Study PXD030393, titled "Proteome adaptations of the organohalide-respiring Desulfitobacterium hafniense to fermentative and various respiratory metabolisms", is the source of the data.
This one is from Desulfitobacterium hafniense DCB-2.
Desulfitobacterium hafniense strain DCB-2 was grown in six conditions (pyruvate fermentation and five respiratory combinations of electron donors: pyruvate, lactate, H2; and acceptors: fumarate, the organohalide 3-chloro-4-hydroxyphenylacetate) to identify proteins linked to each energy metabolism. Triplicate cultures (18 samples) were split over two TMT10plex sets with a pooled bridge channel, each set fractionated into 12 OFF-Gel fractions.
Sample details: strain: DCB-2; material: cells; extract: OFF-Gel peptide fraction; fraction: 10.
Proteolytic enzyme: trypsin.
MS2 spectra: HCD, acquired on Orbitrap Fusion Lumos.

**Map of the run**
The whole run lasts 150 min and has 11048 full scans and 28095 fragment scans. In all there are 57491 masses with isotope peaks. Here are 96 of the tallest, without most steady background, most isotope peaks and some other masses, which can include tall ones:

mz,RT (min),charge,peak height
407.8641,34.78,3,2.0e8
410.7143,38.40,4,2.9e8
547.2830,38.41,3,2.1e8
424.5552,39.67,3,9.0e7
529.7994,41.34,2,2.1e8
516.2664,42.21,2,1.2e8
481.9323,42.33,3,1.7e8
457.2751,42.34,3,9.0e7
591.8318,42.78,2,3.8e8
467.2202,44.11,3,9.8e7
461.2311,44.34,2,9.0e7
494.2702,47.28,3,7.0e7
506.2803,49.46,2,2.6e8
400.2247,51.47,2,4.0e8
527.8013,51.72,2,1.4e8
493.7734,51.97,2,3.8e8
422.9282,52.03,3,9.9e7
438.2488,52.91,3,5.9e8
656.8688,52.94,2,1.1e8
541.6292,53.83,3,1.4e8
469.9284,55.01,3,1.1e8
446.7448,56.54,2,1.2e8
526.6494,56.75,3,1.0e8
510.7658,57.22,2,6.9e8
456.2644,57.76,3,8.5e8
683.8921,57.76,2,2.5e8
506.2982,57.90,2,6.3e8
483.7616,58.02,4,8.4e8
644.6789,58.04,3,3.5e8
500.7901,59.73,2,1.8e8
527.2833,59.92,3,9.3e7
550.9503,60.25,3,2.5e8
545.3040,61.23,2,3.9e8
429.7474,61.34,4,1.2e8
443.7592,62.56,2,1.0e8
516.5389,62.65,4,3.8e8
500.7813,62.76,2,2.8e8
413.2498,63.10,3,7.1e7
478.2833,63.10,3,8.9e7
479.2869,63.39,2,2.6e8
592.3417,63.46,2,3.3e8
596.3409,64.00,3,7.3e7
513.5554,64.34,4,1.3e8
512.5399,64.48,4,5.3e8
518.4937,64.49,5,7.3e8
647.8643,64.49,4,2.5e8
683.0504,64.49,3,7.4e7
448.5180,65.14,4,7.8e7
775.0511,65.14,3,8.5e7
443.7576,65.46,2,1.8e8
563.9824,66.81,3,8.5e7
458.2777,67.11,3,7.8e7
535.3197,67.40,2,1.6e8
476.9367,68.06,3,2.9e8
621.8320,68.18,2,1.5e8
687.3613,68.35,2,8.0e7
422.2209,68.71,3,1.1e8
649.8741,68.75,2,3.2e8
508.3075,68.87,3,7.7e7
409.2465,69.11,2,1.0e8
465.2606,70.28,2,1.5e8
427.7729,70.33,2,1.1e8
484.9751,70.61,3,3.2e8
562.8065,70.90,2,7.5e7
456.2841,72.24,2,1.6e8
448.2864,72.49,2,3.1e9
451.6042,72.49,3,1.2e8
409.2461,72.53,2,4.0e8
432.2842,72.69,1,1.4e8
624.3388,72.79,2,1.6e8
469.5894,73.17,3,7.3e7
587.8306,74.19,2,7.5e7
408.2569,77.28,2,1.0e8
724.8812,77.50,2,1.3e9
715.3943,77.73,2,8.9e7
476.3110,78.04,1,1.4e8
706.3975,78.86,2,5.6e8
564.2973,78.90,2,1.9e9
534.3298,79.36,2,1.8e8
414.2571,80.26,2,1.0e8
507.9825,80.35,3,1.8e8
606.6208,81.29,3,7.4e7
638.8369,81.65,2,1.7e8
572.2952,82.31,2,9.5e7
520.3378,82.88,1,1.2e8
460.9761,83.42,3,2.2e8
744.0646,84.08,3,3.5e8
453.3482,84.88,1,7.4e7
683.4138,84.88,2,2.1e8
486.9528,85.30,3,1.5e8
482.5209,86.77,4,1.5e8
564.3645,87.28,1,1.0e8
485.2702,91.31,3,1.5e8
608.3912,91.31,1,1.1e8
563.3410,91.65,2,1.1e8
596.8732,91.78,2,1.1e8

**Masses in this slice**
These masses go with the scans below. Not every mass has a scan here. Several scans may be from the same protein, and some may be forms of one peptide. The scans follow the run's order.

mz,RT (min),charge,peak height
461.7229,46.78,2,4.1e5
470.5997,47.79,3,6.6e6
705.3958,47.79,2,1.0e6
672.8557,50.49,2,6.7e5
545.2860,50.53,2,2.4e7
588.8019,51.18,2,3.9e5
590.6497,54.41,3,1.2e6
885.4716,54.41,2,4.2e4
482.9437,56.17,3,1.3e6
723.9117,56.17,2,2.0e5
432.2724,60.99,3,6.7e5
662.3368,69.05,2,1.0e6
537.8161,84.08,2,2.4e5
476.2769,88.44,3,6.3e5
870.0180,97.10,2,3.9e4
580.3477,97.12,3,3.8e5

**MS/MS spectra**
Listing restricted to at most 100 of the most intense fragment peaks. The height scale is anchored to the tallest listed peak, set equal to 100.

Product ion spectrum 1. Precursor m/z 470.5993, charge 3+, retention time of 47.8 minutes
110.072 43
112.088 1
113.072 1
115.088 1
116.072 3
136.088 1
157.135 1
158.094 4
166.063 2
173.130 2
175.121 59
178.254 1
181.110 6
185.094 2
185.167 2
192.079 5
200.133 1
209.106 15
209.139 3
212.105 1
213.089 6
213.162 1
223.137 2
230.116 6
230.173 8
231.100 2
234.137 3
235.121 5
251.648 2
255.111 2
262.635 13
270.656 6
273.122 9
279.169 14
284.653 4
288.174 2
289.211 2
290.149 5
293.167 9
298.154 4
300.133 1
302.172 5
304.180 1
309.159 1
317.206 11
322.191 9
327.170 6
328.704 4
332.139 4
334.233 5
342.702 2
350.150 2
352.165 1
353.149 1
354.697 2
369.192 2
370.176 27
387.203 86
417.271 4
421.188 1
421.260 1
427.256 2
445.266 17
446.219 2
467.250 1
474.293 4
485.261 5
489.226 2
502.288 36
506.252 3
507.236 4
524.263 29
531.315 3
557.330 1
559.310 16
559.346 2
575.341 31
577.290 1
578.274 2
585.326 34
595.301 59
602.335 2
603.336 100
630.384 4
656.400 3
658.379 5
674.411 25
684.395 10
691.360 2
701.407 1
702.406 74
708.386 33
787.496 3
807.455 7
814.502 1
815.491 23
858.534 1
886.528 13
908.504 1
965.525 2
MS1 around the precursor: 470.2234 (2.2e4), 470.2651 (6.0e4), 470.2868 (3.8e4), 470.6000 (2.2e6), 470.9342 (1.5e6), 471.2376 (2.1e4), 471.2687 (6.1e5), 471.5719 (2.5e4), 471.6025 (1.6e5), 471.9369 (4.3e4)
Marked peaks:
y1 175.12
y2 290.15
y3 387.20
y4 524.26
y4^2+ 262.64
y5 595.30
y5^2+ 298.15
y6 708.39
y6^2+ 354.70
y7 807.46
y8 908.50
y9 965.53
b1 317.21
b2 445.27
b3 502.29
b4 603.34
b5 702.41
b6 815.49
b7 886.53
y1-NH3 158.09
y2-NH3 273.12
y3-H2O 369.19
y3-NH3 370.18
y4-H2O 506.25
y4-NH3 507.24
y5-H2O 577.29
y5-NH3 578.27
y6-NH3 691.36
b2-H2O 427.26
b3-NH3 485.26
b4-H2O 585.33
b5-H2O 684.40
a1 289.21
a2 417.27
a3 474.29
a4 575.34
a5 674.41
a6 787.50
a7 858.53
AH-CO internal 181.11
PD-CO internal 185.09
VI-CO internal 185.17
AH internal 209.11
PD internal 213.09
VI internal 213.16
HP internal 235.12
IAH internal 322.19
HPD internal 350.15
AHPD internal 421.19
VIAH internal 421.26
immonium H 110.07
immonium R-NH3 112.09
intact tag 230.17
Peptide candidates:
#1 [+229.1629]-SQGTVIAHPDR, almost certain
From: Methyl-accepting chemotaxis sensory transducer (Dhaf_4543, B8FWP6)

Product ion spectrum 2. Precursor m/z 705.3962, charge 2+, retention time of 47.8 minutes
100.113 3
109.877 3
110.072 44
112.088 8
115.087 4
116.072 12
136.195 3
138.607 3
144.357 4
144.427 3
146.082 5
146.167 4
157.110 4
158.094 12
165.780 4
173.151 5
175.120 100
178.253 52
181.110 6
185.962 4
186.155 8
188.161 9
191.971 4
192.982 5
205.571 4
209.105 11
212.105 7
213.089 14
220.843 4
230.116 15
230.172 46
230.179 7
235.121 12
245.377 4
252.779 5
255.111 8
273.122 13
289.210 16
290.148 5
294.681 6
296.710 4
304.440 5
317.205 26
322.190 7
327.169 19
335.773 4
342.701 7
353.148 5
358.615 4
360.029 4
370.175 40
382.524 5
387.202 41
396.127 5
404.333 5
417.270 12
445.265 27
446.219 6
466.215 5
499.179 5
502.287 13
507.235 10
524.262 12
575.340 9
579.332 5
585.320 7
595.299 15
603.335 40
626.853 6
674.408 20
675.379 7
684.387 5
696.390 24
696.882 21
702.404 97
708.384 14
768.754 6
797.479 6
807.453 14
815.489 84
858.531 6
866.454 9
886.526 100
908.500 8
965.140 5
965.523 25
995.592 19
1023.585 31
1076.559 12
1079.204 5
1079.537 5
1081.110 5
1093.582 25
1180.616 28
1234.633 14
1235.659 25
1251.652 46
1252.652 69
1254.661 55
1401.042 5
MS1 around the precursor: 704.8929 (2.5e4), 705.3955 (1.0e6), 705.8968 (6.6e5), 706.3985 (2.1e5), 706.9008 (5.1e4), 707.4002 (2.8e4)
The same neutral mass as scan 1, in a different charge state and at about the same time. The peaks in common include scan 1's y2, y3, y4, y5, y6, y7, y8 and y9.
Marked peaks:
y1 175.12
y2 290.15
y3 387.20
y4 524.26
y5 595.30
y6 708.38
y7 807.45
y8 908.50
y9 965.52
y10 1093.58
b1 317.21
b2 445.27
b3 502.29
b4 603.34
b5 702.40
b6 815.49
b7 886.53
b8 1023.59
b10 1235.66
y1-H2O 157.11
y1-NH3 158.09
y2-NH3 273.12
y3-NH3 370.18
y4-NH3 507.24
y10-NH3 1076.56
b4-H2O 585.32
b5-H2O 684.39
b6-H2O 797.48
a1 289.21
a2 417.27
a4 575.34
a5 674.41
a7 858.53
a8 995.59
parent-H2O^2+ 696.39
parent-NH3^2+ 696.88
AH-CO internal 181.11
AH internal 209.11
PD internal 213.09
HP internal 235.12
IAH internal 322.19
immonium H 110.07
immonium R-NH3 112.09
intact tag 230.17
Peptide candidates:
#1 [+229.1629]-SQGTVIAHPDR, almost certain
From: Methyl-accepting chemotaxis sensory transducer (Dhaf_4543, B8FWP6)

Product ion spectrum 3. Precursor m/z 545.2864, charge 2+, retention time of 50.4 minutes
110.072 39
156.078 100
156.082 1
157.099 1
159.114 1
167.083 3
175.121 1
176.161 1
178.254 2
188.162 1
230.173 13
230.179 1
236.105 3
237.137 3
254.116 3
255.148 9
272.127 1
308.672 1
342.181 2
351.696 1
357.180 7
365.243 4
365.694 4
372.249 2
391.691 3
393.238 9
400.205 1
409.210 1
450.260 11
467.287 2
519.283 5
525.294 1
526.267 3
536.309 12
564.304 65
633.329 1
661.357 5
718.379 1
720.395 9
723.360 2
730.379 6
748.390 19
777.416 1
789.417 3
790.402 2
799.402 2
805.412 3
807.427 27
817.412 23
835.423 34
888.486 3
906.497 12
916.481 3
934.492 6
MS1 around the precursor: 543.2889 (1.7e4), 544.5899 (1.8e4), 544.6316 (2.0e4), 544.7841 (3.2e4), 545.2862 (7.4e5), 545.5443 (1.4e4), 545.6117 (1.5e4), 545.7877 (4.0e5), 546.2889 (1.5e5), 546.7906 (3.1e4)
Marked peaks:
y1 156.08
y2 255.15
y3 342.18
y5 526.27
b1 393.24
b2 450.26
b3 564.30
b4 661.36
b5 748.39
b6 835.42
b7 934.49
y2-H2O 237.14
b5-H2O 730.38
b6-H2O 817.41
b7-H2O 916.48
a1 365.24
a3 536.31
a5 720.40
a6 807.43
a7 906.50
PSS-H2O internal 254.12
PSS internal 272.13
immonium H 110.07
intact tag 230.17
Peptide candidates:
#1 [+229.1629]-YGNPSSVH, almost certain
From: Cysteine desulfurase IscS (iscS, B8FQR1)

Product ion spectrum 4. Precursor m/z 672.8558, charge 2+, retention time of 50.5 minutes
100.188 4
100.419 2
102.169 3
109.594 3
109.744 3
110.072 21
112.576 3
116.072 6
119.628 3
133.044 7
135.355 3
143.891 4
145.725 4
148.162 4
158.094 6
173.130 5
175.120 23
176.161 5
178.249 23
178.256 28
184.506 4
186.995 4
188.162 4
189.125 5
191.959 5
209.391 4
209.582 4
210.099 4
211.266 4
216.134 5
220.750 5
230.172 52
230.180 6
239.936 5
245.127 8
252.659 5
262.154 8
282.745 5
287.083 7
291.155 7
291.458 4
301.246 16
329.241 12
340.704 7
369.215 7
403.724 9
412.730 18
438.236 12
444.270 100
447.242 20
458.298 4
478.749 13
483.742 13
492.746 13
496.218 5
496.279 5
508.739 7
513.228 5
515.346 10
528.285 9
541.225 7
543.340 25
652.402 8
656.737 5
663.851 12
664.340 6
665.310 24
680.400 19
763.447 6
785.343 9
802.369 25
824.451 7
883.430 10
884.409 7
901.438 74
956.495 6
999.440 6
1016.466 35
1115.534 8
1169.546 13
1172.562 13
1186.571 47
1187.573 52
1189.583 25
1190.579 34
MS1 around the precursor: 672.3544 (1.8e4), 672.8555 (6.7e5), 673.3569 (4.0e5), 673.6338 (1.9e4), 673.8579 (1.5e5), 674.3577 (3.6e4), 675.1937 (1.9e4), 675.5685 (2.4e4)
Marked peaks:
y1 175.12
y2 262.15
y6 665.31
y7 802.37
y8 901.44
y9 1016.47
y9^2+ 508.74
b1 329.24
b2 444.27
b3 543.34
b4 680.40
b5^2+ 369.22
b6 824.45
b6^2+ 412.73
b7^2+ 492.75
y1-NH3 158.09
y2-NH3 245.13
y7-NH3 785.34
y8-H2O 883.43
y8-NH3 884.41
y9-NH3 999.44
b6-H2O^2+ 403.72
b7-H2O^2+ 483.74
a1 301.25
a3 515.35
a4 652.40
parent-H2O^2+ 663.85
parent-NH3^2+ 664.34
immonium H 110.07
immonium C(cam) 133.04
intact tag 230.17
Peptide candidates:
#1 [+229.1629]-VDVHGSC[+57.0215]VSR, almost certain
From: Uncharacterized protein (Dhaf_4181, B8FTU7)

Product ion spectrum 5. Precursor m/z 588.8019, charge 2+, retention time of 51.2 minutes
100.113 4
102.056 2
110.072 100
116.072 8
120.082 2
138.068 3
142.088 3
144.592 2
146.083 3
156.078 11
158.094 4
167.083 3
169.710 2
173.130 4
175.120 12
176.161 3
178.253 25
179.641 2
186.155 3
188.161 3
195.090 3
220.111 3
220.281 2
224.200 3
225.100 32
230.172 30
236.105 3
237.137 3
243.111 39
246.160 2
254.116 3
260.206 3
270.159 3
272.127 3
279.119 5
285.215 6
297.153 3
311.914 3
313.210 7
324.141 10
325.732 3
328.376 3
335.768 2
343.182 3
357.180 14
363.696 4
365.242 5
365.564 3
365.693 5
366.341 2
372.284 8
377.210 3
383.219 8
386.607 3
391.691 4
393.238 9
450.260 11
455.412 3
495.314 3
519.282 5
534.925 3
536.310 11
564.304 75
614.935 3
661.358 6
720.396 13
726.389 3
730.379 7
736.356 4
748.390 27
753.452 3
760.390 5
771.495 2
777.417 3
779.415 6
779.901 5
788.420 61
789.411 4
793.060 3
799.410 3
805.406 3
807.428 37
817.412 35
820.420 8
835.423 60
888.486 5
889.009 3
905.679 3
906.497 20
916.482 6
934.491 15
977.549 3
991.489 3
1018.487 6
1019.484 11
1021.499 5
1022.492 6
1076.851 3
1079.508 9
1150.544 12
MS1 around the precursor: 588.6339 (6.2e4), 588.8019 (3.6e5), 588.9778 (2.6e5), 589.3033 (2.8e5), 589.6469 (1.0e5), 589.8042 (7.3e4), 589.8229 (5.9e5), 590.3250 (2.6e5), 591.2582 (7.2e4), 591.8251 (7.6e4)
Against scan 3, this peptide measures about 87.03 Da heavier. The peaks in common include scan 3's b1, b2, b3, b4, b5, b6 and b7. Moved by the same mass: that scan's y1 to 243.11 (y2 here).
Marked peaks:
y2 243.11
b1 393.24
b2 450.26
b3 564.30
b4 661.36
b5 748.39
b6 835.42
b7 934.49
y2-H2O 225.10
b5-H2O 730.38
b6-H2O 817.41
b7-H2O 916.48
a1 365.24
a3 536.31
a5 720.40
a6 807.43
a7 906.50
VH internal 237.14
PSS-H2O internal 254.12
PSS internal 272.13
immonium H 110.07
intact tag 230.17
Peptide candidates:
#1 [+229.1629]-YGNPSSVHS, almost certain
From: Cysteine desulfurase IscS (iscS, B8FQR1)

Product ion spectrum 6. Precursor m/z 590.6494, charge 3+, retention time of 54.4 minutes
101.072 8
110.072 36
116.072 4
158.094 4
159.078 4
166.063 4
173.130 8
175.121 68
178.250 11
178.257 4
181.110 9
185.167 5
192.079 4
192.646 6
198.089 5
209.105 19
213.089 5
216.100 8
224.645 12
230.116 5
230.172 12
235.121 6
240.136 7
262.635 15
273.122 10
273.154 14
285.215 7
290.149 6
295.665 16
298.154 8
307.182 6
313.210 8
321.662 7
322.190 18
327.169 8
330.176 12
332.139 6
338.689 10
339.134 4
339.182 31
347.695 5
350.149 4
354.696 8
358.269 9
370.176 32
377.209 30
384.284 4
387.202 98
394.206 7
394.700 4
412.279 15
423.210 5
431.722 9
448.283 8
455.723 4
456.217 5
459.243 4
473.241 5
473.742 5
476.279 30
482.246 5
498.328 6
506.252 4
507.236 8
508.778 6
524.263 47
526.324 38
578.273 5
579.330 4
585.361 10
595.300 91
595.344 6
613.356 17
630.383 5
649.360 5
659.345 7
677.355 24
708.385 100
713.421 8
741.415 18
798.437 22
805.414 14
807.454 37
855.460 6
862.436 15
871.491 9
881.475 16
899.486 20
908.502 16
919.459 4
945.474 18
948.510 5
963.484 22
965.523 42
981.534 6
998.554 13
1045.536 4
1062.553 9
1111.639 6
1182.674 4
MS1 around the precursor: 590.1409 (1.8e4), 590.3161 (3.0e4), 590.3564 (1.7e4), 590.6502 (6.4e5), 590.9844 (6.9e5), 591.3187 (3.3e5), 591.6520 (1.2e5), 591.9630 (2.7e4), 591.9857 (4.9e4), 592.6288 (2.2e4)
Relative to scan 2, this peptide measures about 360.15 Da heavier. Shared peaks include scan 2's y2, y3, y4, y5, y6, y7, y8 and y9. Shifted by that mass: scan 2's b1 to 677.36 (b4 here), b2 to 805.41 (b5 here), b3 to 862.44 (b6 here), b4 to 963.48 (b7 here), b5 to 1062.55 (b8 here).
Marked peaks:
y1 175.12
y2 290.15
y3 387.20
y4 524.26
y4^2+ 262.64
y5 595.30
y5^2+ 298.15
y6 708.39
y6^2+ 354.70
y7 807.45
y8 908.50
y9 965.52
b1 377.21
b2 476.28
b4 677.36
b5 805.41
b6 862.44
b7 963.48
b8 1062.55
y1-NH3 158.09
y2-NH3 273.12
y3-NH3 370.18
y4-H2O 506.25
y4-NH3 507.24
y5-NH3 578.27
b2-CH4SO 412.28
b3-CH4SO 526.32
b4-CH4SO 613.36
b4-H2O 659.35
b5-CH4SO 741.42
b6-CH4SO 798.44
b7-CH4SO 899.49
b7-H2O 945.47
b8-CH4SO 998.55
b8-NH3 1045.54
b9-CH4SO 1111.64
b10-CH4SO 1182.67
a2 448.28
a4 649.36
GT internal 159.08
AH-CO internal 181.11
SQ-H2O internal 198.09
AH internal 209.11
PD internal 213.09
SQ internal 216.10
HP internal 235.12
IAH internal 322.19
HPD internal 350.15
immonium Q 101.07
immonium H 110.07
intact tag 230.17
Peptide candidates:
#1 [+229.1629]-M[+15.9949]VNSQGTVIAHPDR, almost certain
From: Methyl-accepting chemotaxis sensory transducer (Dhaf_4543, B8FWP6)

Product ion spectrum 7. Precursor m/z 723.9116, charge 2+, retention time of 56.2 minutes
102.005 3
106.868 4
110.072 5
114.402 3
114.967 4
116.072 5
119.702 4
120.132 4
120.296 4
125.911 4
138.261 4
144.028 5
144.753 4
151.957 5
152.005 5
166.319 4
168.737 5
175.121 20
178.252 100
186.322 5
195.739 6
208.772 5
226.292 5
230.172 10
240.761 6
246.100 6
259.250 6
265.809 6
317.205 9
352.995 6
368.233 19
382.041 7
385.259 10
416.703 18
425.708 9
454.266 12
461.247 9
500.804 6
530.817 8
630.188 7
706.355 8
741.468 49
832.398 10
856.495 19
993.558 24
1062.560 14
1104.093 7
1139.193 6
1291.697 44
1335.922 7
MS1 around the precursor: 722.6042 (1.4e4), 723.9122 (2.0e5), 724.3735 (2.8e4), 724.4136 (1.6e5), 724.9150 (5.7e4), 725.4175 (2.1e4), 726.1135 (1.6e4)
Marked peaks:
y1 175.12
y3 385.26
y7 741.47
y8 856.50
y9 993.56
b1 317.21
b2 454.27
b4 706.36
b6^2+ 425.71
b8 1062.56
y3-NH3 368.23
b6-H2O 832.40
b6-H2O^2+ 416.70
immonium H 110.07
intact tag 230.17
Peptide candidates:
#1 [+229.1629]-SHHDGSVLPLR, almost certain
From: Reductive dehalogenase (Dhaf_0696, B8FVX4)

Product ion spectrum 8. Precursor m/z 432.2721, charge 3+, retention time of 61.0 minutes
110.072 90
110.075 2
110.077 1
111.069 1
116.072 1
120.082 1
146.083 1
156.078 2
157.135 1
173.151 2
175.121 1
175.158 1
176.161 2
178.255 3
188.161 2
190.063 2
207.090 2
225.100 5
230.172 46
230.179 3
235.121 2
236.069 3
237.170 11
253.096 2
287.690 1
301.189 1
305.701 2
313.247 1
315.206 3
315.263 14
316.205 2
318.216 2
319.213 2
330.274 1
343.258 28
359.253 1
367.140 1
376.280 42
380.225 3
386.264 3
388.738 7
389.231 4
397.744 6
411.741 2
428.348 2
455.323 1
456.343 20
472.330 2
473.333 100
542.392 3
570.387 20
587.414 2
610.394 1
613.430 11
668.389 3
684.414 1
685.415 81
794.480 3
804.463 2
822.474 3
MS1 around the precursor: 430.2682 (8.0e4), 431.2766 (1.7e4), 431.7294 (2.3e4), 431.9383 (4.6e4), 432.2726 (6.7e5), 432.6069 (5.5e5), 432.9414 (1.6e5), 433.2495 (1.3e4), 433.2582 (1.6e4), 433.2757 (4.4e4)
Marked peaks:
y1 376.28
y2 473.33
y2^2+ 237.17
y3 610.39
y3^2+ 305.70
b1 343.26
b2 456.34
b3 570.39
b4 685.42
b5 822.47
b5^2+ 411.74
y1-NH3 359.25
y2-H2O 455.32
b4-NH3 668.39
b5-H2O 804.46
a1 315.26
a2 428.35
a3 542.39
a5 794.48
DH-CO internal 225.10
HP internal 235.12
DH internal 253.10
NDH internal 367.14
immonium H 110.07
intact tag 230.17
Peptide candidates:
#1 [+229.1629]-IINDHPK[+229.1629], almost certain
From: Uncharacterized protein (Dhaf_4181, B8FTU7)

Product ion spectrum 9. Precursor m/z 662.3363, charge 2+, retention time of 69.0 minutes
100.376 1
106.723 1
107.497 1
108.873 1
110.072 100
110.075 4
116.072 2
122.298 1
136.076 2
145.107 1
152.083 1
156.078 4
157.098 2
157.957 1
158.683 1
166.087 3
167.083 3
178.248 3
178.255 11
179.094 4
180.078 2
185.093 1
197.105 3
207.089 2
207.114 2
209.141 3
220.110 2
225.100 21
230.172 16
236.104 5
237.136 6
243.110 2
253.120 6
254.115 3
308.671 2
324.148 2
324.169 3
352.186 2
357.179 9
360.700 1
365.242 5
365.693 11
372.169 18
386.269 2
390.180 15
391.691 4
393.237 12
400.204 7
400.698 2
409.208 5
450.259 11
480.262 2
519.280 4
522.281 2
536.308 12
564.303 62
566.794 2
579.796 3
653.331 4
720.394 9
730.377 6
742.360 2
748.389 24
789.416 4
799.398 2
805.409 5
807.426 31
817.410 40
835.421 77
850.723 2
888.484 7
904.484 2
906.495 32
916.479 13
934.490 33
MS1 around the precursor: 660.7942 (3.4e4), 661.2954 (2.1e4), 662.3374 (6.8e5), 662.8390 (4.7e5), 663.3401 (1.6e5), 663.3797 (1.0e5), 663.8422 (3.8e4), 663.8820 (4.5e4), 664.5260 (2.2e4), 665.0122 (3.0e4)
Against scan 5, the neutral mass is about 147.07 Da heavier. The peaks in common include scan 5's b1, b2, b3, b5, b6 and b7. Moved by the same mass: that scan's y2 to 390.18 (y3 here).
Marked peaks:
y1 166.09
y2 253.12
y3 390.18
b1 393.24
b2 450.26
b3 564.30
b5 748.39
b6 835.42
b7 934.49
b9^2+ 579.80
y3-H2O 372.17
y7-H2O 742.36
b5-H2O 730.38
b6-H2O 817.41
b7-H2O 916.48
a1 365.24
a3 536.31
a5 720.39
a6 807.43
a7 906.50
parent-H2O^2+ 653.33
PS-CO internal 157.10
PS-H2O internal 167.08
PS internal 185.09
HS-CO internal 197.11
HS-H2O internal 207.09
VH-CO internal 209.14
HS internal 225.10
VH internal 237.14
SVH internal 324.17
immonium H 110.07
immonium Y 136.08
intact tag 230.17
Peptide candidates:
#1 [+229.1629]-YGNPSSVHSF, almost certain
From: Cysteine desulfurase IscS (iscS, B8FQR1)

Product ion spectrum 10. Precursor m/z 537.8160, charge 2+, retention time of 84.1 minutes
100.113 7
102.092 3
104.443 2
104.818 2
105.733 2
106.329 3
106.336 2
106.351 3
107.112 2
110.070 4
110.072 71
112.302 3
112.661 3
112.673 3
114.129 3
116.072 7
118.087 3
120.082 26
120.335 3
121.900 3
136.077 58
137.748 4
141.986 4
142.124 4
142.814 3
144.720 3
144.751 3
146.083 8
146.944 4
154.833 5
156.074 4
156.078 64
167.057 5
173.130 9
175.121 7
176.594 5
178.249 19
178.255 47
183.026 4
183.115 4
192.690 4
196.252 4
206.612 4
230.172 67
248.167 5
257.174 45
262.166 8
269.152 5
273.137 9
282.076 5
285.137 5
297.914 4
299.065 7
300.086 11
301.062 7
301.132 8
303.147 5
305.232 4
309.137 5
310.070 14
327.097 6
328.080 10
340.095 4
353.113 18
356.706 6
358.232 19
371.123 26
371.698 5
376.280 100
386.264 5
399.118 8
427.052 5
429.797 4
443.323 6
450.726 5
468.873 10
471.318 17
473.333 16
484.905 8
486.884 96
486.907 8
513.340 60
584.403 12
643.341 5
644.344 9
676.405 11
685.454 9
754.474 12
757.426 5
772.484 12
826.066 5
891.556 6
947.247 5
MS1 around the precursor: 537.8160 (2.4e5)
Marked peaks:
y1 156.08
y2 303.15
b1 358.23
b2 471.32
b3 584.40
b4 685.45
b5 772.48
y2-H2O 285.14
b5-H2O 754.47
a2 443.32
immonium H 110.07
immonium F 120.08
intact tag 230.17
Peptide candidates:
#1 [+229.1629]-QLLTSFH, almost certain
From: Uncharacterized protein (Dhaf_4181, B8FTU7)

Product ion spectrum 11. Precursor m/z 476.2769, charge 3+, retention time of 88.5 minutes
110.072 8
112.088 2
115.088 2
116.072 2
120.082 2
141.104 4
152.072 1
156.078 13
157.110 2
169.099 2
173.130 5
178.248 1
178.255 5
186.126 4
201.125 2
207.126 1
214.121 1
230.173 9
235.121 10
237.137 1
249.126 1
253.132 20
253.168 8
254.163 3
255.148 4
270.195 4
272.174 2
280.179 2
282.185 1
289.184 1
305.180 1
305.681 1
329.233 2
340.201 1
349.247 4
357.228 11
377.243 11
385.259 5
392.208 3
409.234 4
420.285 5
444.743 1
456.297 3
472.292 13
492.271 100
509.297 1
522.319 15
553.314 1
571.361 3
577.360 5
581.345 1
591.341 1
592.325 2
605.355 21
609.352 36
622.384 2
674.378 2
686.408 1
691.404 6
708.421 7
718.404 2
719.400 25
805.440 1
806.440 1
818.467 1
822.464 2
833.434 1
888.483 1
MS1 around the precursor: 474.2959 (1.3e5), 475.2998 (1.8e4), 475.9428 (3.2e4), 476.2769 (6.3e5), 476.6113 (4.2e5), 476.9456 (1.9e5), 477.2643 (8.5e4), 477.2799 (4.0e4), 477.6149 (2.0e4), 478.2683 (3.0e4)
Marked peaks:
y1 156.08
y2 253.13
y3 409.23
y4 522.32
y5 609.35
y5^2+ 305.18
y6 708.42
y7 822.46
b1 377.24
b2 492.27
b3 605.36
b4 719.40
b5 818.47
y2-H2O 235.12
y3-NH3 392.21
y5-H2O 591.34
y5-NH3 592.33
y7-NH3 805.44
b6-NH3 888.48
a1 349.25
a3 577.36
a4 691.40
SL-CO internal 173.13
NV-CO internal 186.13
SL internal 201.13
NV internal 214.12
RP internal 254.16
LR internal 270.20
SLR internal 357.23
VSLR internal 456.30
immonium H 110.07
immonium R-NH3 112.09
immonium F 120.08
intact tag 230.17
Peptide candidates:
#1 [+229.1629]-FDINVSLRPH, almost certain
From: Aspartyl/glutamyl-tRNA(Asn/Gln) amidotransferase subunit B (gatB, B8FP47)

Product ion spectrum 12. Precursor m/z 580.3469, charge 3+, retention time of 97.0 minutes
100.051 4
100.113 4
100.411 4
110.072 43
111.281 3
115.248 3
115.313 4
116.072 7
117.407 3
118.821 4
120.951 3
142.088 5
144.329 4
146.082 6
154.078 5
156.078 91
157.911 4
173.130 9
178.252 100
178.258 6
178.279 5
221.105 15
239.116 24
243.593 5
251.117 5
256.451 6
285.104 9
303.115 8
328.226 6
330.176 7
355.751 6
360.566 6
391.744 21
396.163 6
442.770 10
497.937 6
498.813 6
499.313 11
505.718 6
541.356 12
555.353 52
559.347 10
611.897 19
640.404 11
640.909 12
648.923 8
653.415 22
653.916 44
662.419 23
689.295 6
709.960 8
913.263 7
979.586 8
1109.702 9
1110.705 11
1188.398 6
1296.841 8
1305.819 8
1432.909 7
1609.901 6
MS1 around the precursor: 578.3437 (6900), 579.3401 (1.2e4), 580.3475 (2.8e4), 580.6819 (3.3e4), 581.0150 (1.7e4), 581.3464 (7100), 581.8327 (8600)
Marked peaks:
y1 156.08
y2 303.12
b5^2+ 391.74
b7^2+ 498.81
b8 1109.70
b8^2+ 555.35
b9^2+ 611.90
b10^2+ 662.42
y2-CH4SO 239.12
y2-H2O 285.10
b7-NH3 979.59
b10-H2O 1305.82
b10-H2O^2+ 653.42
b11-H2O^2+ 709.96
TIL internal 328.23
immonium H 110.07
b8 13C 1110.71
Peptide candidates:
#1 [+229.1629]-AIRPDTILITIM[+15.9949]H, almost certain
From: Cysteine desulfurase IscS (iscS, B8FQR1)

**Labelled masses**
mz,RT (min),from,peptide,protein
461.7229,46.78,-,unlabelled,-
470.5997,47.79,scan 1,[+229.1629]-SQGTVIAHPDR,Methyl-accepting chemotaxis sensory transducer (B8FWP6)
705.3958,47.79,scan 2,[+229.1629]-SQGTVIAHPDR,Methyl-accepting chemotaxis sensory transducer (B8FWP6)
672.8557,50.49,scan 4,[+229.1629]-VDVHGSC[+57.0215]VSR,Uncharacterized protein (B8FTU7)
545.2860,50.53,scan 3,[+229.1629]-YGNPSSVH,iscS
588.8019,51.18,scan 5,[+229.1629]-YGNPSSVHS,iscS
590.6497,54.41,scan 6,[+229.1629]-M[+15.9949]VNSQGTVIAHPDR,Methyl-accepting chemotaxis sensory transducer (B8FWP6)
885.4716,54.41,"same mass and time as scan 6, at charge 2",[+229.1629]-M[+15.9949]VNSQGTVIAHPDR,Methyl-accepting chemotaxis sensory transducer (B8FWP6)
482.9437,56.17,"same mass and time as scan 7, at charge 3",[+229.1629]-SHHDGSVLPLR,Reductive dehalogenase (B8FVX4)
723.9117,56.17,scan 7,[+229.1629]-SHHDGSVLPLR,Reductive dehalogenase (B8FVX4)
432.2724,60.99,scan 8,[+229.1629]-IINDHPK[+229.1629],Uncharacterized protein (B8FTU7)
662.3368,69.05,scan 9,[+229.1629]-YGNPSSVHSF,iscS
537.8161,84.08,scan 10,[+229.1629]-QLLTSFH,Uncharacterized protein (B8FTU7)
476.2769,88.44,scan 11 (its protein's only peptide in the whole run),[+229.1629]-FDINVSLRPH,gatB (rests on one peptide)
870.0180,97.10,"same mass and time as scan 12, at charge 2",[+229.1629]-AIRPDTILITIM[+15.9949]H,iscS
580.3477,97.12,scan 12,[+229.1629]-AIRPDTILITIM[+15.9949]H,iscS

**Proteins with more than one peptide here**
- Scans 1, 2 and 6: 2 peptides of Methyl-accepting chemotaxis sensory transducer (Dhaf_4543, B8FWP6). These scans cover residues 190-203 of its 663 residues.
- Scans 3, 5, 9 and 12: 4 peptides of Cysteine desulfurase IscS (iscS, B8FQR1). These scans cover residues 30-39 and 136-148 of its 400 residues.
- Scans 4, 8 and 10: 3 peptides of Uncharacterized protein (Dhaf_4181, B8FTU7). These scans cover residues 6-15, 247-253 and 374-380 of its 440 residues.